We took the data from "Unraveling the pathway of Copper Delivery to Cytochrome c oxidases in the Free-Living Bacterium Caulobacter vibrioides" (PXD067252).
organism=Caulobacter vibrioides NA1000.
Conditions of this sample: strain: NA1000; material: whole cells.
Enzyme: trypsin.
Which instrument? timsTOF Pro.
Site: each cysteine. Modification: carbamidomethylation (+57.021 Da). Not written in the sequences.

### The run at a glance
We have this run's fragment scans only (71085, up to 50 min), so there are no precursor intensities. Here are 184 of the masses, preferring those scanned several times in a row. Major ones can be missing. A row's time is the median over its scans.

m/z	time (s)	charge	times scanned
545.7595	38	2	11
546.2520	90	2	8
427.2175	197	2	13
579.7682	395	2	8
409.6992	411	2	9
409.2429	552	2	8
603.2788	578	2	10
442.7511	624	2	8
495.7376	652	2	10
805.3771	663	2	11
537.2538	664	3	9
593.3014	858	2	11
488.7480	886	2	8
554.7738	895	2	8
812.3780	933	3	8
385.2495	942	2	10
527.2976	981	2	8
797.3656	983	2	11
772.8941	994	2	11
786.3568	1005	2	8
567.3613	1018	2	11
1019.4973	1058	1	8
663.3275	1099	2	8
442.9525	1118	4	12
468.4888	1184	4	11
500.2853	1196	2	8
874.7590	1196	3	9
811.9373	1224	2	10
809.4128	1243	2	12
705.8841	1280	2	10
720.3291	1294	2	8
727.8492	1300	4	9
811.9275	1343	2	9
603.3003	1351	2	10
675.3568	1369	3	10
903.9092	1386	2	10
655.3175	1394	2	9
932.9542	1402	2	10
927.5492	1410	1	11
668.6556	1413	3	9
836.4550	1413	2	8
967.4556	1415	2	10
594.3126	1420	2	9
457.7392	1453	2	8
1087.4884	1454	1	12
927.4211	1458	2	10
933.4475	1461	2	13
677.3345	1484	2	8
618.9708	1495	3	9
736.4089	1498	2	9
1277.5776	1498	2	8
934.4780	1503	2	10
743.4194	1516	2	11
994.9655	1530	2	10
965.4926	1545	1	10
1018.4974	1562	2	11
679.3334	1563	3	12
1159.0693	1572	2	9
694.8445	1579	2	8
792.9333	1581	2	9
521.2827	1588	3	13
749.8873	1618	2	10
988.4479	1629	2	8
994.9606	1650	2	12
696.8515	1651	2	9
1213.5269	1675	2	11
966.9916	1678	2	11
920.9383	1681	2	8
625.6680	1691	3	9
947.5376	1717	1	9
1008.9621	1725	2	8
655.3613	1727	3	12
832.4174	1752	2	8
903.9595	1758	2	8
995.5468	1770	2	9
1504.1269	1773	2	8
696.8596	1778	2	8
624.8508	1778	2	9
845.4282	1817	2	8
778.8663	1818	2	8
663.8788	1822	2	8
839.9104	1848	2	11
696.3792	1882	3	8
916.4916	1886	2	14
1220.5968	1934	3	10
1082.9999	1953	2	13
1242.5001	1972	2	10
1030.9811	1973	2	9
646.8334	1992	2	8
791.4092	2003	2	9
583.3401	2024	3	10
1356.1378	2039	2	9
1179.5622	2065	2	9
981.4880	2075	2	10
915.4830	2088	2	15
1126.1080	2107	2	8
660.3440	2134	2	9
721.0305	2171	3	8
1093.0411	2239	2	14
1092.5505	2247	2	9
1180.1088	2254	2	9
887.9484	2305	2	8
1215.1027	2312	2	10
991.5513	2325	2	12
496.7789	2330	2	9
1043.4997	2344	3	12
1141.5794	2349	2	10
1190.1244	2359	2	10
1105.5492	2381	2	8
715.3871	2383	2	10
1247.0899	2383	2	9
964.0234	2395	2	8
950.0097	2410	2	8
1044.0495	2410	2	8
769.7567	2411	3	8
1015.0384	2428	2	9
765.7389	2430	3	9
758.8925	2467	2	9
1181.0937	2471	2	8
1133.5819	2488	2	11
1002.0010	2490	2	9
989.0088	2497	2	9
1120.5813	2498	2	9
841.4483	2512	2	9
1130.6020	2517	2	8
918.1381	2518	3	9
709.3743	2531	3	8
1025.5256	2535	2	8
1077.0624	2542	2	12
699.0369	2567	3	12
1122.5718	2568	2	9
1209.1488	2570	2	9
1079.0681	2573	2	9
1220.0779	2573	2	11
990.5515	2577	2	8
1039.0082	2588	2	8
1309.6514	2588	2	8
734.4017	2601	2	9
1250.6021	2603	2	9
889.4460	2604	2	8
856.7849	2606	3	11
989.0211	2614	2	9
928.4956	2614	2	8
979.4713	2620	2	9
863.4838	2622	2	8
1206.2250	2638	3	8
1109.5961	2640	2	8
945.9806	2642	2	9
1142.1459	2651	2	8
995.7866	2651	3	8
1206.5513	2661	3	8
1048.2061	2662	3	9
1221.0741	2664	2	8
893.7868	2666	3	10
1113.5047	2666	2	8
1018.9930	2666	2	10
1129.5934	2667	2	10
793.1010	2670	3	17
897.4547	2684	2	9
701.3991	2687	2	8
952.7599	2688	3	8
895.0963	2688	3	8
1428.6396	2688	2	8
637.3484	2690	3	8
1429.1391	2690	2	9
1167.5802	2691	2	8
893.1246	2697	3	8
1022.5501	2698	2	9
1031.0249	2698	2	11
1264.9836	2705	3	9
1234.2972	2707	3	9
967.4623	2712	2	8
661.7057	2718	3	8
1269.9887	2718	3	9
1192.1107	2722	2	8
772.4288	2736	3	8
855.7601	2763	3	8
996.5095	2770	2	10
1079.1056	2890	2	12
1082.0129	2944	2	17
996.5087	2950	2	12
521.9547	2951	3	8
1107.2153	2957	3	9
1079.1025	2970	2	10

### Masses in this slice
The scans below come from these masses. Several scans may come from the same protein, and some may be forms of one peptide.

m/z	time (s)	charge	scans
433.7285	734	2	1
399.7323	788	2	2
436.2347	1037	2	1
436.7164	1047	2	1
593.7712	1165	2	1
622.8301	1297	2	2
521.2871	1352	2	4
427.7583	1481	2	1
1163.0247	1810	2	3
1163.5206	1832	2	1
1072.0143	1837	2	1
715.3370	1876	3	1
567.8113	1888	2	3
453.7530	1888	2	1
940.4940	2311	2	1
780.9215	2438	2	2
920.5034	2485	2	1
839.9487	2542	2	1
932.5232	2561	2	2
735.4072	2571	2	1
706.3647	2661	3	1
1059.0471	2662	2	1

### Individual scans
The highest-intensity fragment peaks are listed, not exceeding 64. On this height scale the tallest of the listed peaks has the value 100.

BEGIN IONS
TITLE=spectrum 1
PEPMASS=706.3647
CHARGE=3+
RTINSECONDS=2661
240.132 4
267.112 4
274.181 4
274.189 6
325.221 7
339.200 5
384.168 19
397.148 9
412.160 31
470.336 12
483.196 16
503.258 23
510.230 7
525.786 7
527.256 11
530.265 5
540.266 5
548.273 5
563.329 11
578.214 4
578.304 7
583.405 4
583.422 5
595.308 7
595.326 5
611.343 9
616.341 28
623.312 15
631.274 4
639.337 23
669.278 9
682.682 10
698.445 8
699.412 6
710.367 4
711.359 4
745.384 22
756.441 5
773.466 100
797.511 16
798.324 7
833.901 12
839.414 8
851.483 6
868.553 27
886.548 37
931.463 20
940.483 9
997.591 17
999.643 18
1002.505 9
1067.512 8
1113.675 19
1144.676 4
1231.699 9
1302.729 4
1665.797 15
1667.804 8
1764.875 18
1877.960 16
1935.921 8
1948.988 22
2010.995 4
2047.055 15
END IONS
Leading candidate: APALVFVTHNVEEAVYMAR (99%)
Annotated peaks:
- 639.34: y(5)
- 1948.99: y(17)
- 1764.88: y(15)
- 1877.96: y(16)
- 1665.80: y(14)
- 839.41: y(7)
- 1067.51: y(9)
- 525.79: b(10)^2
- 540.27: y(4)
- 240.13: b(3)
- 710.37: y(6)
Likely co-fragmented peptide: GGGQNLLPIQFLR [z=2] - b(6) 527.26, y(4) 563.33, y(6) 773.47, y(7) 886.55, y(9) 1113.68

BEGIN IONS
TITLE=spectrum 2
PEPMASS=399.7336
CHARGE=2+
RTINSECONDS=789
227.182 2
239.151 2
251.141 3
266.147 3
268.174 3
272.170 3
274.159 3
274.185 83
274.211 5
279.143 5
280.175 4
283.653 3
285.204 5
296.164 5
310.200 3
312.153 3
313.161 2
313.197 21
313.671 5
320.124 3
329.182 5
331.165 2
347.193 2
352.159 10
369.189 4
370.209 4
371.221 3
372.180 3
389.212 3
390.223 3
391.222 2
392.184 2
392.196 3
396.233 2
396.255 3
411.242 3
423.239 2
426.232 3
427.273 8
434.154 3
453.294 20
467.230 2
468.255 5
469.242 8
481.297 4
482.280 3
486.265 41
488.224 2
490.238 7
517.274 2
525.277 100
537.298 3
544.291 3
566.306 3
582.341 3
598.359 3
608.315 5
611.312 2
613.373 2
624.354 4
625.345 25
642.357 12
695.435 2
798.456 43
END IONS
Leading candidate: GVRPDVR (99%)
Annotated peaks:
- 525.28: b(5)
- 274.19: y(2)
- 798.46: p
- 486.27: y(4)
- 625.35: y(5)-NH3
- 313.20: b(3)
- 642.36: y(5)
- 469.24: y(4)-NH3
- 285.20: a(3)
- 468.26: y(4)-H2O
- 624.35: b(6)
- 369.19: int. RPD
- 371.22: y(6)^2
- 389.21: y(3)
- 312.15: int. PDV
- 391.22: p-NH3^2

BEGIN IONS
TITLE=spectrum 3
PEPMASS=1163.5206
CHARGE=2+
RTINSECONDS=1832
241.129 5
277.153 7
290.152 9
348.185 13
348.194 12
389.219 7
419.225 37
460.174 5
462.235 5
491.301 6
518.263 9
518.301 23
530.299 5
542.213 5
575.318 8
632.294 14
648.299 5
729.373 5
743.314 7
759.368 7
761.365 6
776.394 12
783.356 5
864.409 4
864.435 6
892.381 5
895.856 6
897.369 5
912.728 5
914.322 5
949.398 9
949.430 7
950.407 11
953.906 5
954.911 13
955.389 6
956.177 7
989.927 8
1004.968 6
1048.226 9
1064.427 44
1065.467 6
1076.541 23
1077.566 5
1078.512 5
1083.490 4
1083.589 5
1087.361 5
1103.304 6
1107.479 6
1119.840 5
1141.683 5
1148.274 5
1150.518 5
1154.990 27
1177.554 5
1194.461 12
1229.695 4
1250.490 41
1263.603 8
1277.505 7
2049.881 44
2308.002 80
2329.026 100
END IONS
Leading candidate: LYAAVGSNSNVGEN[Deamidated]GMENEVDR (98%)
Annotated peaks:
- 2049.88: y(20)
- 1064.43: y(9)
- 1250.49: y(11)
- 419.23: b(4)
- 1154.99: p-NH3^2
- 518.30: b(5)
- 1076.54: b(11)
- 632.29: y(5)
- 348.19: b(3)
- 776.39: b(8)
- 518.26: y(4)
- 949.40: y(8)
- 575.32: b(6)
- 989.93: y(19)^2
- 759.37: b(8)-NH3
- 277.15: b(2)
- 389.22: y(3)
- 895.86: y(17)-H2O^2
- 892.38: y(7)

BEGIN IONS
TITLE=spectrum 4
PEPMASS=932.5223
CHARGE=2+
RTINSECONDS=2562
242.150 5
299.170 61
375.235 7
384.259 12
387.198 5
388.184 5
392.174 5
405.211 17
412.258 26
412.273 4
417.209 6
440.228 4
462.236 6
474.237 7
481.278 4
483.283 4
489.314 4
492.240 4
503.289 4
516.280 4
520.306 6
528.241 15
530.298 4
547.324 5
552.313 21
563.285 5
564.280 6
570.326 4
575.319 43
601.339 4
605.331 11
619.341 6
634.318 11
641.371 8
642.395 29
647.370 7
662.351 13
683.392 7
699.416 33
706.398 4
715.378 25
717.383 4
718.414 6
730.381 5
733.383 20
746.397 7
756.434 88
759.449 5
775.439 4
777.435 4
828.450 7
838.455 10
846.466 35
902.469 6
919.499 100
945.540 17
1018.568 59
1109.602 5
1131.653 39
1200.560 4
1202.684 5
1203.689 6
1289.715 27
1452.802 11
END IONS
Leading candidate: AVQLYSALVYGGPGLVTR (99%)
Annotated peaks:
- 919.50: y(9)
- 756.43: y(8)
- 299.17: b(3)
- 1018.57: y(10)
- 575.32: b(5)
- 1131.65: y(11)
- 846.47: b(8)
- 699.42: y(7)
- 642.40: y(6)
- 1289.72: y(13)
- 412.26: b(4)
- 715.38: b(7)-H2O
- 733.38: b(7)
- 405.21: int. QLY
- 945.54: b(9)
- 662.35: b(6)
- 384.26: a(4)
- 1452.80: y(14)
- 838.46: y(16)-H2O^2
- 375.24: y(3)
- 828.45: b(8)-H2O
- 902.47: y(9)-NH3
- 1203.69: y(12) iso1
- 242.15: int. QL
- 547.32: a(5)
- 1202.68: y(12)

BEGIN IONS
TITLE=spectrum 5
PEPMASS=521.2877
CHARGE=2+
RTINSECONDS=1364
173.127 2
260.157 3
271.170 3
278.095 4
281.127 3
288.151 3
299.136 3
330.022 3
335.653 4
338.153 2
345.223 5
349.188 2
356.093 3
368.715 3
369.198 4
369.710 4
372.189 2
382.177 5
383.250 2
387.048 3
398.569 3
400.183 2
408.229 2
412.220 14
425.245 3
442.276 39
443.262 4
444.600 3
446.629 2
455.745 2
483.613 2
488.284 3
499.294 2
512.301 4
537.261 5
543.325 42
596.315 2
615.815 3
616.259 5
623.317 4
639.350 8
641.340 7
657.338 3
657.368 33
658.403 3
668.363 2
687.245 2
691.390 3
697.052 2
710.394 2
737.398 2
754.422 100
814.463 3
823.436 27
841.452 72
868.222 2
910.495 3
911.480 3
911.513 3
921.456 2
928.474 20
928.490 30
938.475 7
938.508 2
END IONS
Leading candidate: ISSPNTPGLR (99%)
Annotated peaks:
- 754.42: y(7)
- 841.45: y(8)
- 543.33: y(5)
- 442.28: y(4)
- 657.37: y(6)
- 928.49: y(9)
- 823.44: y(8)-H2O
- 412.22: y(8)-H2O^2
- 639.35: y(6)-H2O
- 345.22: y(3)
- 369.20: y(7)-NH3^2
- 260.16: a(3)
- 368.72: y(7)-H2O^2
- 425.25: y(4)-NH3
- 288.15: b(3)
- 299.14: int. SPN
- 173.13: a(2)
- 455.75: y(9)-H2O^2
- 400.18: int. SPNT
- 737.40: y(7)-NH3

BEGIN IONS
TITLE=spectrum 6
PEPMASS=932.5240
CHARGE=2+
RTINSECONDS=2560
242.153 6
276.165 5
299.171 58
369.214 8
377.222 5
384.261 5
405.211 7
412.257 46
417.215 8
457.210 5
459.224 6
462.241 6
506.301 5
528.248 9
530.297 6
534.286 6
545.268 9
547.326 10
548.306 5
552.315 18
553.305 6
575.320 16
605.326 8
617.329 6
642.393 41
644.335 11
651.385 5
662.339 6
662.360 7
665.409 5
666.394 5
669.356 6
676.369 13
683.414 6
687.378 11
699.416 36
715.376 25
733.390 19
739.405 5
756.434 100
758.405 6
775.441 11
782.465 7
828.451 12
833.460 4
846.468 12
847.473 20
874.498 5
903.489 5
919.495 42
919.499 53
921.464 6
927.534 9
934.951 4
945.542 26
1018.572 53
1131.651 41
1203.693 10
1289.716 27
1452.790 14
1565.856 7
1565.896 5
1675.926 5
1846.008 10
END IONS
The same precursor as scan 4 and at about the same time. Shared peaks include scan 4's y(6), y(7), y(8), y(9), y(10), y(11), y(13) and y(14).
Leading candidate: AVQLYSALVYGGPGLVTR (99%)
Annotated peaks:
- 756.43: y(8)
- 299.17: b(3)
- 919.50: y(9)
- 1018.57: y(10)
- 412.26: b(4)
- 642.39: y(6)
- 1131.65: y(11)
- 699.42: y(7)
- 1289.72: y(13)
- 945.54: b(9)
- 715.38: b(7)-H2O
- 847.47: y(16)^2
- 733.39: b(7)
- 575.32: b(5)
- 1452.79: y(14)
- 846.47: b(8)
- 828.45: b(8)-H2O
- 644.34: b(6)-H2O
- 547.33: a(5)
- 927.53: b(9)-H2O
- 1565.86: y(15)
- 662.36: b(6)
- 405.21: int. QLY
- 1675.93: y(16)-H2O
- 739.41: y(8)-NH3
- 384.26: a(4)
- 276.17: y(2)

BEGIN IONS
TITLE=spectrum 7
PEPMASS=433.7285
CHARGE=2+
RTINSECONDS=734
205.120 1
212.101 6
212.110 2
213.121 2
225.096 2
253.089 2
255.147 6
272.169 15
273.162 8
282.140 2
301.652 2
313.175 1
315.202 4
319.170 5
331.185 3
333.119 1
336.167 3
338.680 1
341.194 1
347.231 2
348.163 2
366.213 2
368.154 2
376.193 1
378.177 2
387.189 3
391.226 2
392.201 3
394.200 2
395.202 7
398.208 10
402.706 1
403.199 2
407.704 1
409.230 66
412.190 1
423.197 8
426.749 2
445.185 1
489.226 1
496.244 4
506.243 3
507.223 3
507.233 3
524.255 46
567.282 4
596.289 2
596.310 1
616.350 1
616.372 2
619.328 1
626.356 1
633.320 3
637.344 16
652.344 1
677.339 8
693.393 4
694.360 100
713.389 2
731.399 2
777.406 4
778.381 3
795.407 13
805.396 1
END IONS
Leading candidate: ATGLDHPR (99%)
Annotated peaks:
- 694.36: y(6)
- 409.23: y(3)
- 524.26: y(4)
- 637.34: y(5)
- 272.17: y(2)
- 795.41: y(7)
- 398.21: y(7)^2
- 677.34: y(6)-NH3
- 423.20: int. GLDH
- 255.15: y(2)-NH3
- 212.10: b(3)-H2O
- 319.17: y(5)^2
- 777.41: y(7)-H2O
- 392.20: y(3)-NH3
- 507.23: y(4)-NH3
- 506.24: y(4)-H2O
- 778.38: y(7)-NH3
- 338.68: y(6)-H2O^2
- 619.33: y(5)-H2O

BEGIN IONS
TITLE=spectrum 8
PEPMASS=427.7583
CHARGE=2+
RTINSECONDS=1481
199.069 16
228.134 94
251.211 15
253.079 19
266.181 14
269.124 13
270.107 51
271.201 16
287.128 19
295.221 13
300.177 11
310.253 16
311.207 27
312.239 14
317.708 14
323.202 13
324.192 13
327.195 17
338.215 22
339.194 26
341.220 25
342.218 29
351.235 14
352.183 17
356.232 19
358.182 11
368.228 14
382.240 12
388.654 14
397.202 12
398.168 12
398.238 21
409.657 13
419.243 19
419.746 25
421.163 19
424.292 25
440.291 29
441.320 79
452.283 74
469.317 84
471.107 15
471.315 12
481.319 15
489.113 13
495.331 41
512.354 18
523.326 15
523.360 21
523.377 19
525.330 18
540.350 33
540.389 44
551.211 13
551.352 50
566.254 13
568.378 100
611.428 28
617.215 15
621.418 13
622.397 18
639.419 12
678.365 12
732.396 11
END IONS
Leading candidate: none found

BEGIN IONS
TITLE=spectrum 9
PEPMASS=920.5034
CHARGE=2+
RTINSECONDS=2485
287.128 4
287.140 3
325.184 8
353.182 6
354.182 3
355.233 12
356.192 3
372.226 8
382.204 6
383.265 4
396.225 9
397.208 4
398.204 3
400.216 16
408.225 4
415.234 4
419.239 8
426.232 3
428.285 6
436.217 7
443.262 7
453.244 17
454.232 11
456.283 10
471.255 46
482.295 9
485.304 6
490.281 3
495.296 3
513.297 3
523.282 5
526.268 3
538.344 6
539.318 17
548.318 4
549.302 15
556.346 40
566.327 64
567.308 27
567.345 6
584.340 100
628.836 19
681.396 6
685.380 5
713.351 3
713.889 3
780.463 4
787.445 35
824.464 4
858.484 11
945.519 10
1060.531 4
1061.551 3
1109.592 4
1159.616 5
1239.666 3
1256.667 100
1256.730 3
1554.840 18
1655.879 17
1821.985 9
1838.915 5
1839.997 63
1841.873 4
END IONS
Leading candidate: ALTQGLPVDSAPVTAIMR (99%)
Annotated peaks:
- 1256.67: y(12)
- 584.34: b(6)
- 566.33: b(6)-H2O
- 1840.00: p
- 471.26: b(5)
- 556.35: a(6)
- 787.45: y(7)
- 567.31: b(6)-NH3
- 628.84: y(12)^2
- 1554.84: y(15)
- 1655.88: y(16)
- 453.24: b(5)-H2O
- 400.22: int. LTQG
- 454.23: b(5)-NH3
- 858.48: y(8)
- 945.52: y(9)
- 396.23: b(4)-H2O
- 482.30: int. PVTAI
- 419.24: y(3)
- 443.26: a(5)
- 681.40: b(7)
- 1159.62: y(11)
- 685.38: y(13)^2
- 397.21: b(4)-NH3
- 780.46: b(8)
- 490.28: y(4)
- 713.89: y(14)^2

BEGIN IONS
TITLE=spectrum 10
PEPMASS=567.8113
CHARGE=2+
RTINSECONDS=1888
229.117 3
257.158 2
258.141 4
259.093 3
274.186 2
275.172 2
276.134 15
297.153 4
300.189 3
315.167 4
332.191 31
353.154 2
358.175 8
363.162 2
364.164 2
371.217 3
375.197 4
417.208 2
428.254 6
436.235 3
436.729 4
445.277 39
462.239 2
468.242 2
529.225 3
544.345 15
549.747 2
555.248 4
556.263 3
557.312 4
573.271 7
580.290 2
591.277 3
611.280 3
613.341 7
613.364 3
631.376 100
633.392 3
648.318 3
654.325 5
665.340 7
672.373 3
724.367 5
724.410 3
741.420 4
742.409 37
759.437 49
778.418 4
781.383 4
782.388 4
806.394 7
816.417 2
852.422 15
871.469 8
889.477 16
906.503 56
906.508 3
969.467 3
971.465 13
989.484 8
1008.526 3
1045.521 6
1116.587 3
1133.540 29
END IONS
Leading candidate: EVFQSVIGQK (99%)
Annotated peaks:
- 631.38: y(6)
- 906.50: y(8)
- 759.44: y(7)
- 445.28: y(4)
- 742.41: y(7)-NH3
- 332.19: y(3)
- 889.48: y(8)-NH3
- 544.35: y(5)
- 276.13: int. FQ
- 358.18: b(3)-H2O
- 573.27: b(5)-H2O
- 428.25: y(4)-NH3
- 258.14: y(2)-NH3
- 315.17: y(3)-NH3
- 741.42: y(7)-H2O
- 371.22: y(7)-H2O^2
- 229.12: b(2)
- 613.36: y(6)-H2O
- 591.28: b(5)
- 275.17: y(2)

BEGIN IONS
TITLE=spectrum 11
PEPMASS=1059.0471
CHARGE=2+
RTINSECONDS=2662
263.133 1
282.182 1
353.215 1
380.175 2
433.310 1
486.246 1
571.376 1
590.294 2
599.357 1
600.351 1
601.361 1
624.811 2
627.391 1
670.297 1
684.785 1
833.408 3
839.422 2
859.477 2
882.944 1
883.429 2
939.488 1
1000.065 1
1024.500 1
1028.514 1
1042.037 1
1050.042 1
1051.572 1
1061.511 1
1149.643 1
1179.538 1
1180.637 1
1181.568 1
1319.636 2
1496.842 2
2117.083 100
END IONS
Leading candidate: APALVFVTHNVEEAVYMAR (90%)
Annotated peaks:
- 2117.08: p
- 833.41: y(14)^2
- 839.42: y(7)
- 599.36: b(6)
- 939.49: y(16)^2
- 1149.64: b(11)
- 353.22: b(4)
- 882.94: y(15)^2
- 1050.04: p-H2O^2
- 1181.57: y(10)

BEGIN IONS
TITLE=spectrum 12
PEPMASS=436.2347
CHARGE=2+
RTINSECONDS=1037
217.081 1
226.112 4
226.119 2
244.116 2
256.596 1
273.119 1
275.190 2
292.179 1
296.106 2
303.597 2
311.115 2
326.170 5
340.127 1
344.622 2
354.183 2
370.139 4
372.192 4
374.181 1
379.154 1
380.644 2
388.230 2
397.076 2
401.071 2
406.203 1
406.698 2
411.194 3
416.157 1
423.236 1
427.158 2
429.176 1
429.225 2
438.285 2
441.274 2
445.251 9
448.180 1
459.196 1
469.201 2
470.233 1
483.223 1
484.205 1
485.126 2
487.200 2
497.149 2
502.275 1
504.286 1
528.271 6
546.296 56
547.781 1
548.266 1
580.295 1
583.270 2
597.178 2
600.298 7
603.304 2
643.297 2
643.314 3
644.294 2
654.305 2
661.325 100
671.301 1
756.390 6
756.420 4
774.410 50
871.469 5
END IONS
Leading candidate: PLDTGNVR (99%)
Annotated peaks:
- 661.33: y(6)
- 546.30: y(5)
- 774.41: y(7)
- 445.25: y(4)
- 326.17: b(3)
- 643.31: y(6)-H2O
- 388.23: y(3)
- 644.29: y(6)-NH3
- 273.12: int. TGN
- 217.08: int. DT

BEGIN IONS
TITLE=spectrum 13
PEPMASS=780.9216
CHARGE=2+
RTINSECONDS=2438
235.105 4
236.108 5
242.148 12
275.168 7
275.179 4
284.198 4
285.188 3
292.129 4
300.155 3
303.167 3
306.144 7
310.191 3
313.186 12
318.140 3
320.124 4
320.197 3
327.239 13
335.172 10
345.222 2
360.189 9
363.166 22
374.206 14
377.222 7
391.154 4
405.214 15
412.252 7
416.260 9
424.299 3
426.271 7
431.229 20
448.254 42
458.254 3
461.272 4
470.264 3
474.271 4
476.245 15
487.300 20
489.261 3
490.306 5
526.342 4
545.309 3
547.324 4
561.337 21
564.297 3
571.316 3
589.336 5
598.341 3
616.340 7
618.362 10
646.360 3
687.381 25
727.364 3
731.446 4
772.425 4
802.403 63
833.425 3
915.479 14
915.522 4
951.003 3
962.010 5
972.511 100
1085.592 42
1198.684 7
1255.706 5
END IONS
Leading candidate: AYAGLLGLDAEAAVAR (99%)
Annotated peaks:
- 972.51: y(10)
- 802.40: y(8)
- 448.25: a(5)
- 1085.59: y(11)
- 687.38: y(7)
- 363.17: b(4)
- 561.34: a(6)
- 487.30: y(5)
- 476.25: b(5)
- 405.21: int. YAGL
- 915.48: y(9)
- 313.19: int. AAVA
- 242.15: int. AGL
- 335.17: a(4)
- 618.36: a(7)
- 416.26: y(4)
- 616.34: y(6)
- 1198.68: y(12)
- 306.14: b(3)
- 1255.71: y(13)
- 589.34: b(6)
- 235.11: b(2)
- 292.13: int. YAG
- 284.20: int. GLL
- 571.32: b(6)-H2O
- 646.36: b(7)
- 300.16: int. LDA
- 458.25: y(9)^2
- 470.26: y(5)-NH3
- 598.34: y(6)-H2O
- 345.22: y(3)

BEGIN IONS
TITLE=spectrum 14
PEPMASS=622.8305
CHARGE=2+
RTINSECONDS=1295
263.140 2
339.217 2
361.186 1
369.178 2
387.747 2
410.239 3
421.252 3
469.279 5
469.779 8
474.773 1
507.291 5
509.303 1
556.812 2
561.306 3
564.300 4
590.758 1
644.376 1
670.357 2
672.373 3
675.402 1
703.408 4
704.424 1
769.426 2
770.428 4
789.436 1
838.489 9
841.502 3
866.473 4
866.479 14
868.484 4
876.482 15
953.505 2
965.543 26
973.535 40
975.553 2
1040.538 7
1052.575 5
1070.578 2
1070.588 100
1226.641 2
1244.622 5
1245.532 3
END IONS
Leading candidate: no reliable match

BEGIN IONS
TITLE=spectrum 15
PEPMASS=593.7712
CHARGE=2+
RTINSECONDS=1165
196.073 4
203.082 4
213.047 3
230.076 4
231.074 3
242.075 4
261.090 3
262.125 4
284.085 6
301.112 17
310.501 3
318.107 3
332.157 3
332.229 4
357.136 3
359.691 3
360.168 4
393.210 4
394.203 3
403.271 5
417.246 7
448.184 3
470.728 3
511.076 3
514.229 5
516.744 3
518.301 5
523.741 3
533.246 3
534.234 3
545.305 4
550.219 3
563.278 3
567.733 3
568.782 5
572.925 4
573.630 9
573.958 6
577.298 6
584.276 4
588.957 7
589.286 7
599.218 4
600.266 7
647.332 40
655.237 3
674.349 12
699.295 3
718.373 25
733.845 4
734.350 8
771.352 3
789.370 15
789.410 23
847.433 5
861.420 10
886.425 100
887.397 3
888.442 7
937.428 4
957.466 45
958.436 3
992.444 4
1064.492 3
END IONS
Leading candidate: NDAPDEGAELR (99%)
Annotated peaks:
- 886.43: y(8)
- 957.47: y(9)
- 301.11: b(3)
- 789.37: y(7)
- 674.35: y(6)
- 417.25: y(3)
- 284.09: b(3)-NH3
- 230.08: b(2)
- 545.31: y(5)
- 470.73: y(9)-NH3^2
- 771.35: y(7)-H2O
- 213.05: b(2)-NH3

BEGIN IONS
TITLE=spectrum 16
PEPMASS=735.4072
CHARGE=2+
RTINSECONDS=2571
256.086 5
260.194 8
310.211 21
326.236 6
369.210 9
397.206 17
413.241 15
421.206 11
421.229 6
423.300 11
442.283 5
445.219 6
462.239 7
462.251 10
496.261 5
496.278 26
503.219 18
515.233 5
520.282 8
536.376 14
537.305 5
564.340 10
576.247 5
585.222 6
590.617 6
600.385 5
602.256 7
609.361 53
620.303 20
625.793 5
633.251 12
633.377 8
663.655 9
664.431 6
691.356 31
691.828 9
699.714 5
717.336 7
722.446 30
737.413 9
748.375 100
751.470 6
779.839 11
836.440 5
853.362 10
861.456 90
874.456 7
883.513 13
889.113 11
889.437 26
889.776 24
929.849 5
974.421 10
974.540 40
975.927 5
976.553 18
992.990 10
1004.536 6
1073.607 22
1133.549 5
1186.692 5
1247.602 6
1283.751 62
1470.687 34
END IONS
Leading candidate: GEPLVLLGAGTWTR (99%)
Annotated peaks:
- 748.38: y(7)
- 861.46: y(8)
- 1283.75: y(12)
- 609.36: b(6)
- 974.54: y(9)
- 691.36: y(6)
- 722.45: b(7)
- 496.28: b(5)
- 1073.61: y(10)
- 310.21: int. PLV
- 397.21: b(4)
- 536.38: int. PLVLL
- 462.25: y(3)
- 369.21: a(4)
- 633.38: y(12)-H2O^2
- 445.22: y(3)-NH3
- 537.31: y(10)^2
- 1186.69: y(11)

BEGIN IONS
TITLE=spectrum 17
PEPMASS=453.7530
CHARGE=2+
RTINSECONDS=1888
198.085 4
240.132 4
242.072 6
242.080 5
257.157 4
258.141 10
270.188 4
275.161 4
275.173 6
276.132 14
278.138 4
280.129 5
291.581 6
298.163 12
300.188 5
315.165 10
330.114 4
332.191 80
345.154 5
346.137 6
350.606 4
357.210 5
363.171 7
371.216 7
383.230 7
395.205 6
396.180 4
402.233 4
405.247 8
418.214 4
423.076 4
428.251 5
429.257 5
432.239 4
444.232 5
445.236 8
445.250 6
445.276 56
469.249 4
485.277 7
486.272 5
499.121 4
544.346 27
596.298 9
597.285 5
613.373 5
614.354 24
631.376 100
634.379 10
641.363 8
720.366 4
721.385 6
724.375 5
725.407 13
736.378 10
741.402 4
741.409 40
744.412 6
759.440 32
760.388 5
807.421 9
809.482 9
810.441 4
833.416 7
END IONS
Relative to scan 10, this peptide measures about 228.12 Da lighter. Shared peaks include that scan's y(2), y(3), y(4), y(5), y(6) and y(7). Moved by the same mass: scan 10's b(5) to 363.17 (b(3) here).
Leading candidate: FQSVIGQK (99%)
Annotated peaks:
- 631.38: y(6)
- 332.19: y(3)
- 445.28: y(4)
- 759.44: y(7)
- 544.35: y(5)
- 614.35: y(6)-NH3
- 276.13: b(2)
- 258.14: y(2)-NH3
- 315.17: y(3)-NH3
- 445.24: p-NH3^2
- 371.22: y(7)-H2O^2
- 363.17: b(3)
- 275.17: y(2)
- 346.14: b(3)-NH3
- 428.25: y(4)-NH3
- 613.37: y(6)-H2O
- 760.39: b(7)
- 345.15: b(3)-H2O
- 444.23: b(4)-H2O

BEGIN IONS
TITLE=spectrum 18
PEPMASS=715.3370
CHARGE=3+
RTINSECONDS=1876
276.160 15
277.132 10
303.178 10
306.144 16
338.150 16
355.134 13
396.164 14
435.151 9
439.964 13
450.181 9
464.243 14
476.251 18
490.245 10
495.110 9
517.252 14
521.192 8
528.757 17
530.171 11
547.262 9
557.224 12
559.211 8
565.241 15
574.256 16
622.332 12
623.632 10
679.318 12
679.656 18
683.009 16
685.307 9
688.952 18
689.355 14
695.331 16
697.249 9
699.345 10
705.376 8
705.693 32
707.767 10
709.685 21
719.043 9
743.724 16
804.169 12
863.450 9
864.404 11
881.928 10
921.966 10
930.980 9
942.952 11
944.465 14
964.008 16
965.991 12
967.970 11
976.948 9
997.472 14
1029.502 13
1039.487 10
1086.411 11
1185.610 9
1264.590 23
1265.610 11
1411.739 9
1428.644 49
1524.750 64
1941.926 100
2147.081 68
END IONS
Leading candidate: AMGCTVFIHAETSN[Deamidated]AIHGAR (50%) / something unlisted (50%)
Annotated peaks:
- 1941.93: y(18)
- 1524.75: y(14)
- 1264.59: y(12)
- 528.76: y(10)^2
- 464.24: y(9)^2
- 689.36: y(13)^2
- 942.95: y(17)^2
- 303.18: y(3)
- 1039.49: y(10)-NH3
- 976.95: b(19)-NH3^2
- 521.19: b(5)

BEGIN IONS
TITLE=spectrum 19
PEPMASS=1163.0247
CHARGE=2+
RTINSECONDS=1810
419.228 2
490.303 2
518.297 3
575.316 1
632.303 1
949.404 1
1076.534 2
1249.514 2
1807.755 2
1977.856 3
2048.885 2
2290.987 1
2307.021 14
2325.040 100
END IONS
Compared with scan 3, the neutral mass is about 0.99 Da lighter. The peaks in common include scan 3's b(4), b(5), b(6), b(11), y(5) and y(8). Moved by the same mass: scan 3's y(11) to 1249.51, y(20) to 2048.89.
Leading candidate: LYAAVGSNSNVGENGMENEVDR (90%)
Annotated peaks:
- 2325.04: p
- 518.30: b(5)
- 1977.86: y(19)
- 2048.89: y(20)
- 1076.53: b(11)
- 490.30: a(5)
- 1249.51: y(11)
- 419.23: b(4)
- 632.30: y(5)
- 575.32: b(6)
- 949.40: y(8)

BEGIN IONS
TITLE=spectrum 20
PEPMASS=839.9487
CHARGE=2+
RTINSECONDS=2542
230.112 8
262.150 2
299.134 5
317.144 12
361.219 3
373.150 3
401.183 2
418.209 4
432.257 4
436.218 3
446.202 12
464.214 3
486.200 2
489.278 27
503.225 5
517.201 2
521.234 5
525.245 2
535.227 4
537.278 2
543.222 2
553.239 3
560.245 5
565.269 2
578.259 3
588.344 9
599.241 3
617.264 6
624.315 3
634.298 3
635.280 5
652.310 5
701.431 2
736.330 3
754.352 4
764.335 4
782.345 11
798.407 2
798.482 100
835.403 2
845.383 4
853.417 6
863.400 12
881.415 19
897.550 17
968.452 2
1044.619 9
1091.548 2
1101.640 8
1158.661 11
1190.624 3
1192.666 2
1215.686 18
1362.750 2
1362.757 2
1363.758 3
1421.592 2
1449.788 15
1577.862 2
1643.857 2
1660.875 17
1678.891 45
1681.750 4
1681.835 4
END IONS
Leading candidate: TQSFGGGFVPLVGAVSR (99%)
Annotated peaks:
- 798.48: y(8)
- 1678.89: p
- 489.28: y(5)
- 881.42: b(9)
- 1215.69: y(13)
- 897.55: y(9)
- 1449.79: y(15)
- 863.40: b(9)-H2O
- 317.14: b(3)
- 446.20: b(4)-H2O
- 782.35: b(8)
- 1158.66: y(12)
- 1044.62: y(10)
- 588.34: y(6)
- 1101.64: y(11)
- 230.11: b(2)
- 617.26: b(7)-H2O
- 853.42: a(9)
- 521.23: b(5)
- 635.28: b(7)
- 299.13: b(3)-H2O
- 503.23: b(5)-H2O
- 560.25: b(6)-H2O
- 754.35: a(8)
- 764.34: b(8)-H2O
- 432.26: y(4)
- 578.26: b(6)
- 436.22: a(4)
- 464.21: b(4)
- 1363.76: y(14) iso1
- 361.22: y(3)
- 1190.62: b(12)
- 701.43: y(7)
- 1091.55: b(11)
- 262.15: y(2)
- 1362.75: y(14)

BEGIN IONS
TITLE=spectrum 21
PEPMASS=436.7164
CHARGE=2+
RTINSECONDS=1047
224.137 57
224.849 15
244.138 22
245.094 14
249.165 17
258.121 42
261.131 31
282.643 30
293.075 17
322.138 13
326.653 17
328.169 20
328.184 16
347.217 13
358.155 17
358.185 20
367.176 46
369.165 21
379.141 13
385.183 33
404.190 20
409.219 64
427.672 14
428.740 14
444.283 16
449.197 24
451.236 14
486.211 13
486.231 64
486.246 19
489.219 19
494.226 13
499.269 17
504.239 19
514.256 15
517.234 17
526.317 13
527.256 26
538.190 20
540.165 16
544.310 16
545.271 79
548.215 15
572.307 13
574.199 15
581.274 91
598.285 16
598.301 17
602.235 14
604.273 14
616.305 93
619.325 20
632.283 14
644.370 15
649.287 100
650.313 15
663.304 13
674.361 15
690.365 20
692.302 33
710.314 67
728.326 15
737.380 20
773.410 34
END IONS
Leading candidate: AGAGAPSADR (60%) / something unlisted (40%)
Annotated peaks:
- 616.31: y(6)
- 545.27: y(5)
- 527.26: y(5)-H2O
- 598.30: y(6)-H2O
- 494.23: b(7)-H2O

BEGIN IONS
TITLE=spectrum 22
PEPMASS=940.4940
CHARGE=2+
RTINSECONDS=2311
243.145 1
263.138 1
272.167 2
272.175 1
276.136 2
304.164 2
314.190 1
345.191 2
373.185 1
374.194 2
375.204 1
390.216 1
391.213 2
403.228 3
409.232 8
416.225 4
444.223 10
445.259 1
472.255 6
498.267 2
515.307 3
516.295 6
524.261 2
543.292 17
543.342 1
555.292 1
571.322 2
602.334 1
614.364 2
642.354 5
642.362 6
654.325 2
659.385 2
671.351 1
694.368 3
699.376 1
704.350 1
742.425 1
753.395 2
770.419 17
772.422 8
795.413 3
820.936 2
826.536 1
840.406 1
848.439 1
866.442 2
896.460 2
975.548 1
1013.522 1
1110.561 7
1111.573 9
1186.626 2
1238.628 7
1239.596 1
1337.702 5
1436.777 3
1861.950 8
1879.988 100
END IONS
Relative to scan 7, this peptide measures about 1013.53 Da heavier. Shared peaks include that scan's y(2), y(3), y(4), y(6) and y(7).
Leading candidate: APAGFVVQPFATGLDHPR (99%)
Annotated peaks:
- 1879.99: p
- 770.42: b(8)
- 543.29: b(6)
- 444.22: b(5)
- 1111.57: y(10) iso1
- 409.23: y(3)
- 1238.63: y(11)
- 1110.56: y(10)
- 472.26: int. VQPF
- 642.36: b(7)
- 1337.70: y(12)
- 795.41: y(7)
- 1436.78: y(13)
- 694.37: y(6)
- 571.32: int. PAGFVV
- 753.40: b(8)-NH3
- 304.16: int. GFV
- 276.14: int. AGF
- 524.26: y(4)
- 896.46: y(17)-NH3^2
- 866.44: y(8)
- 820.94: y(15)^2
- 614.36: a(7)
- 1186.63: b(12)
- 1013.52: y(9)
- 272.18: y(2)
- 373.19: int. QPF
- 375.20: int. AGFV
- 848.44: y(8)-H2O
- 742.43: a(8)

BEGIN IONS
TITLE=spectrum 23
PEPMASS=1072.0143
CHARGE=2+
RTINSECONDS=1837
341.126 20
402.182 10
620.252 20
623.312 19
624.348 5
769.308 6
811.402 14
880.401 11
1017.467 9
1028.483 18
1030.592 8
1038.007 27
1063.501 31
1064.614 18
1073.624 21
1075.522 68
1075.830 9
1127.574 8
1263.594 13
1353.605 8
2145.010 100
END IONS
Leading candidate: AMGCTVFIHAETSNAIHGAR (60%) / something unlisted (40%)
Annotated peaks:
- 1063.50: p-NH3^2
- 620.25: b(6)
- 623.31: y(12)-H2O^2
- 1263.59: y(12)
- 880.40: b(8)
- 1017.47: b(9)
- 624.35: y(6)

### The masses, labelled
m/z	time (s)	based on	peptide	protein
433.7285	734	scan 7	ATGLDHPR	L-sorbosone dehydrogenase (A0A0H3C4N5)
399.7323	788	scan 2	GVRPDVR	LysR-family transcriptional regulator (A0A0H3C8P9)
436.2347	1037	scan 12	PLDTGNVR	rodZ
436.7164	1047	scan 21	AGAGAPSADR (uncertain)	L-sorbosone dehydrogenase (A0A0H3C4N5), if the peptide is right
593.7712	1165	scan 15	NDAPDEGAELR	rodZ
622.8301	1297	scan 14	unknown	-
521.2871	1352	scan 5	ISSPNTPGLR	Dihydroorotate dehydrogenase (quinone) (A0A0H3C744)
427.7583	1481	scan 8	unknown	-
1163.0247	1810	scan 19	LYAAVGSNSNVGENGMENEVDR	L-sorbosone dehydrogenase (A0A0H3C4N5)
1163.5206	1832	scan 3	LYAAVGSNSNVGEN[Deamidated]GMENEVDR	L-sorbosone dehydrogenase (A0A0H3C4N5)
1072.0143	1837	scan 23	AMGCTVFIHAETSNAIHGAR (uncertain)	iolE, if the peptide is right
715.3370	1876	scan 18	AMGCTVFIHAETSN[Deamidated]AIHGAR (uncertain)	iolE, if the peptide is right
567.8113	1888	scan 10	EVFQSVIGQK	iolE
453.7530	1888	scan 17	FQSVIGQK	iolE
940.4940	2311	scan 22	APAGFVVQPFATGLDHPR	L-sorbosone dehydrogenase (A0A0H3C4N5)
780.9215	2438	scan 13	AYAGLLGLDAEAAVAR	rodZ
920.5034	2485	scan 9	ALTQGLPVDSAPVTAIMR	skgA
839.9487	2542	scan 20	TQSFGGGFVPLVGAVSR	CsgG-related curli protein (A0A0H3C7C9)
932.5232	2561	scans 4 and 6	AVQLYSALVYGGPGLVTR	Dihydroorotate dehydrogenase (quinone) (A0A0H3C744)
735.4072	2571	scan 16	GEPLVLLGAGTWTR	LysR-family transcriptional regulator (A0A0H3C8P9)
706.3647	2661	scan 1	APALVFVTHNVEEAVYMAR	malK
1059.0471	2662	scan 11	APALVFVTHNVEEAVYMAR	malK

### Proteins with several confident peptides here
- Scans 2 and 16: 2 peptides of LysR-family transcriptional regulator (CCNA_01693, A0A0H3C8P9). These scans cover residues 190-203 and 214-220 of its 298 residues.
- Scans 3, 7, 19 and 22: 3 peptides of L-sorbosone dehydrogenase (CCNA_00817, A0A0H3C4N5). These scans cover residues 67-84 and 220-241 of its 442 residues. Scan 21 may belong here too.
- Scans 4, 5 and 6: 2 peptides of Dihydroorotate dehydrogenase (quinone) (CCNA_00562, A0A0H3C744). These scans cover residues 170-179 and 311-328 of its 352 residues.
- Scans 10 and 17: 2 peptides of Myo-inositol catabolism protein IolE (iolE, A0A0H3C7Q5). These scans cover residues 215-224 of its 299 residues. Scans 18 and 23 may belong here too.
- Scans 12, 13 and 15: 3 peptides of Helix-turn-helix DNA-binding protein RodZ (rodZ, A0A0H3C4V7). These scans cover residues 2-9, 89-104 and 107-117 of its 354 residues.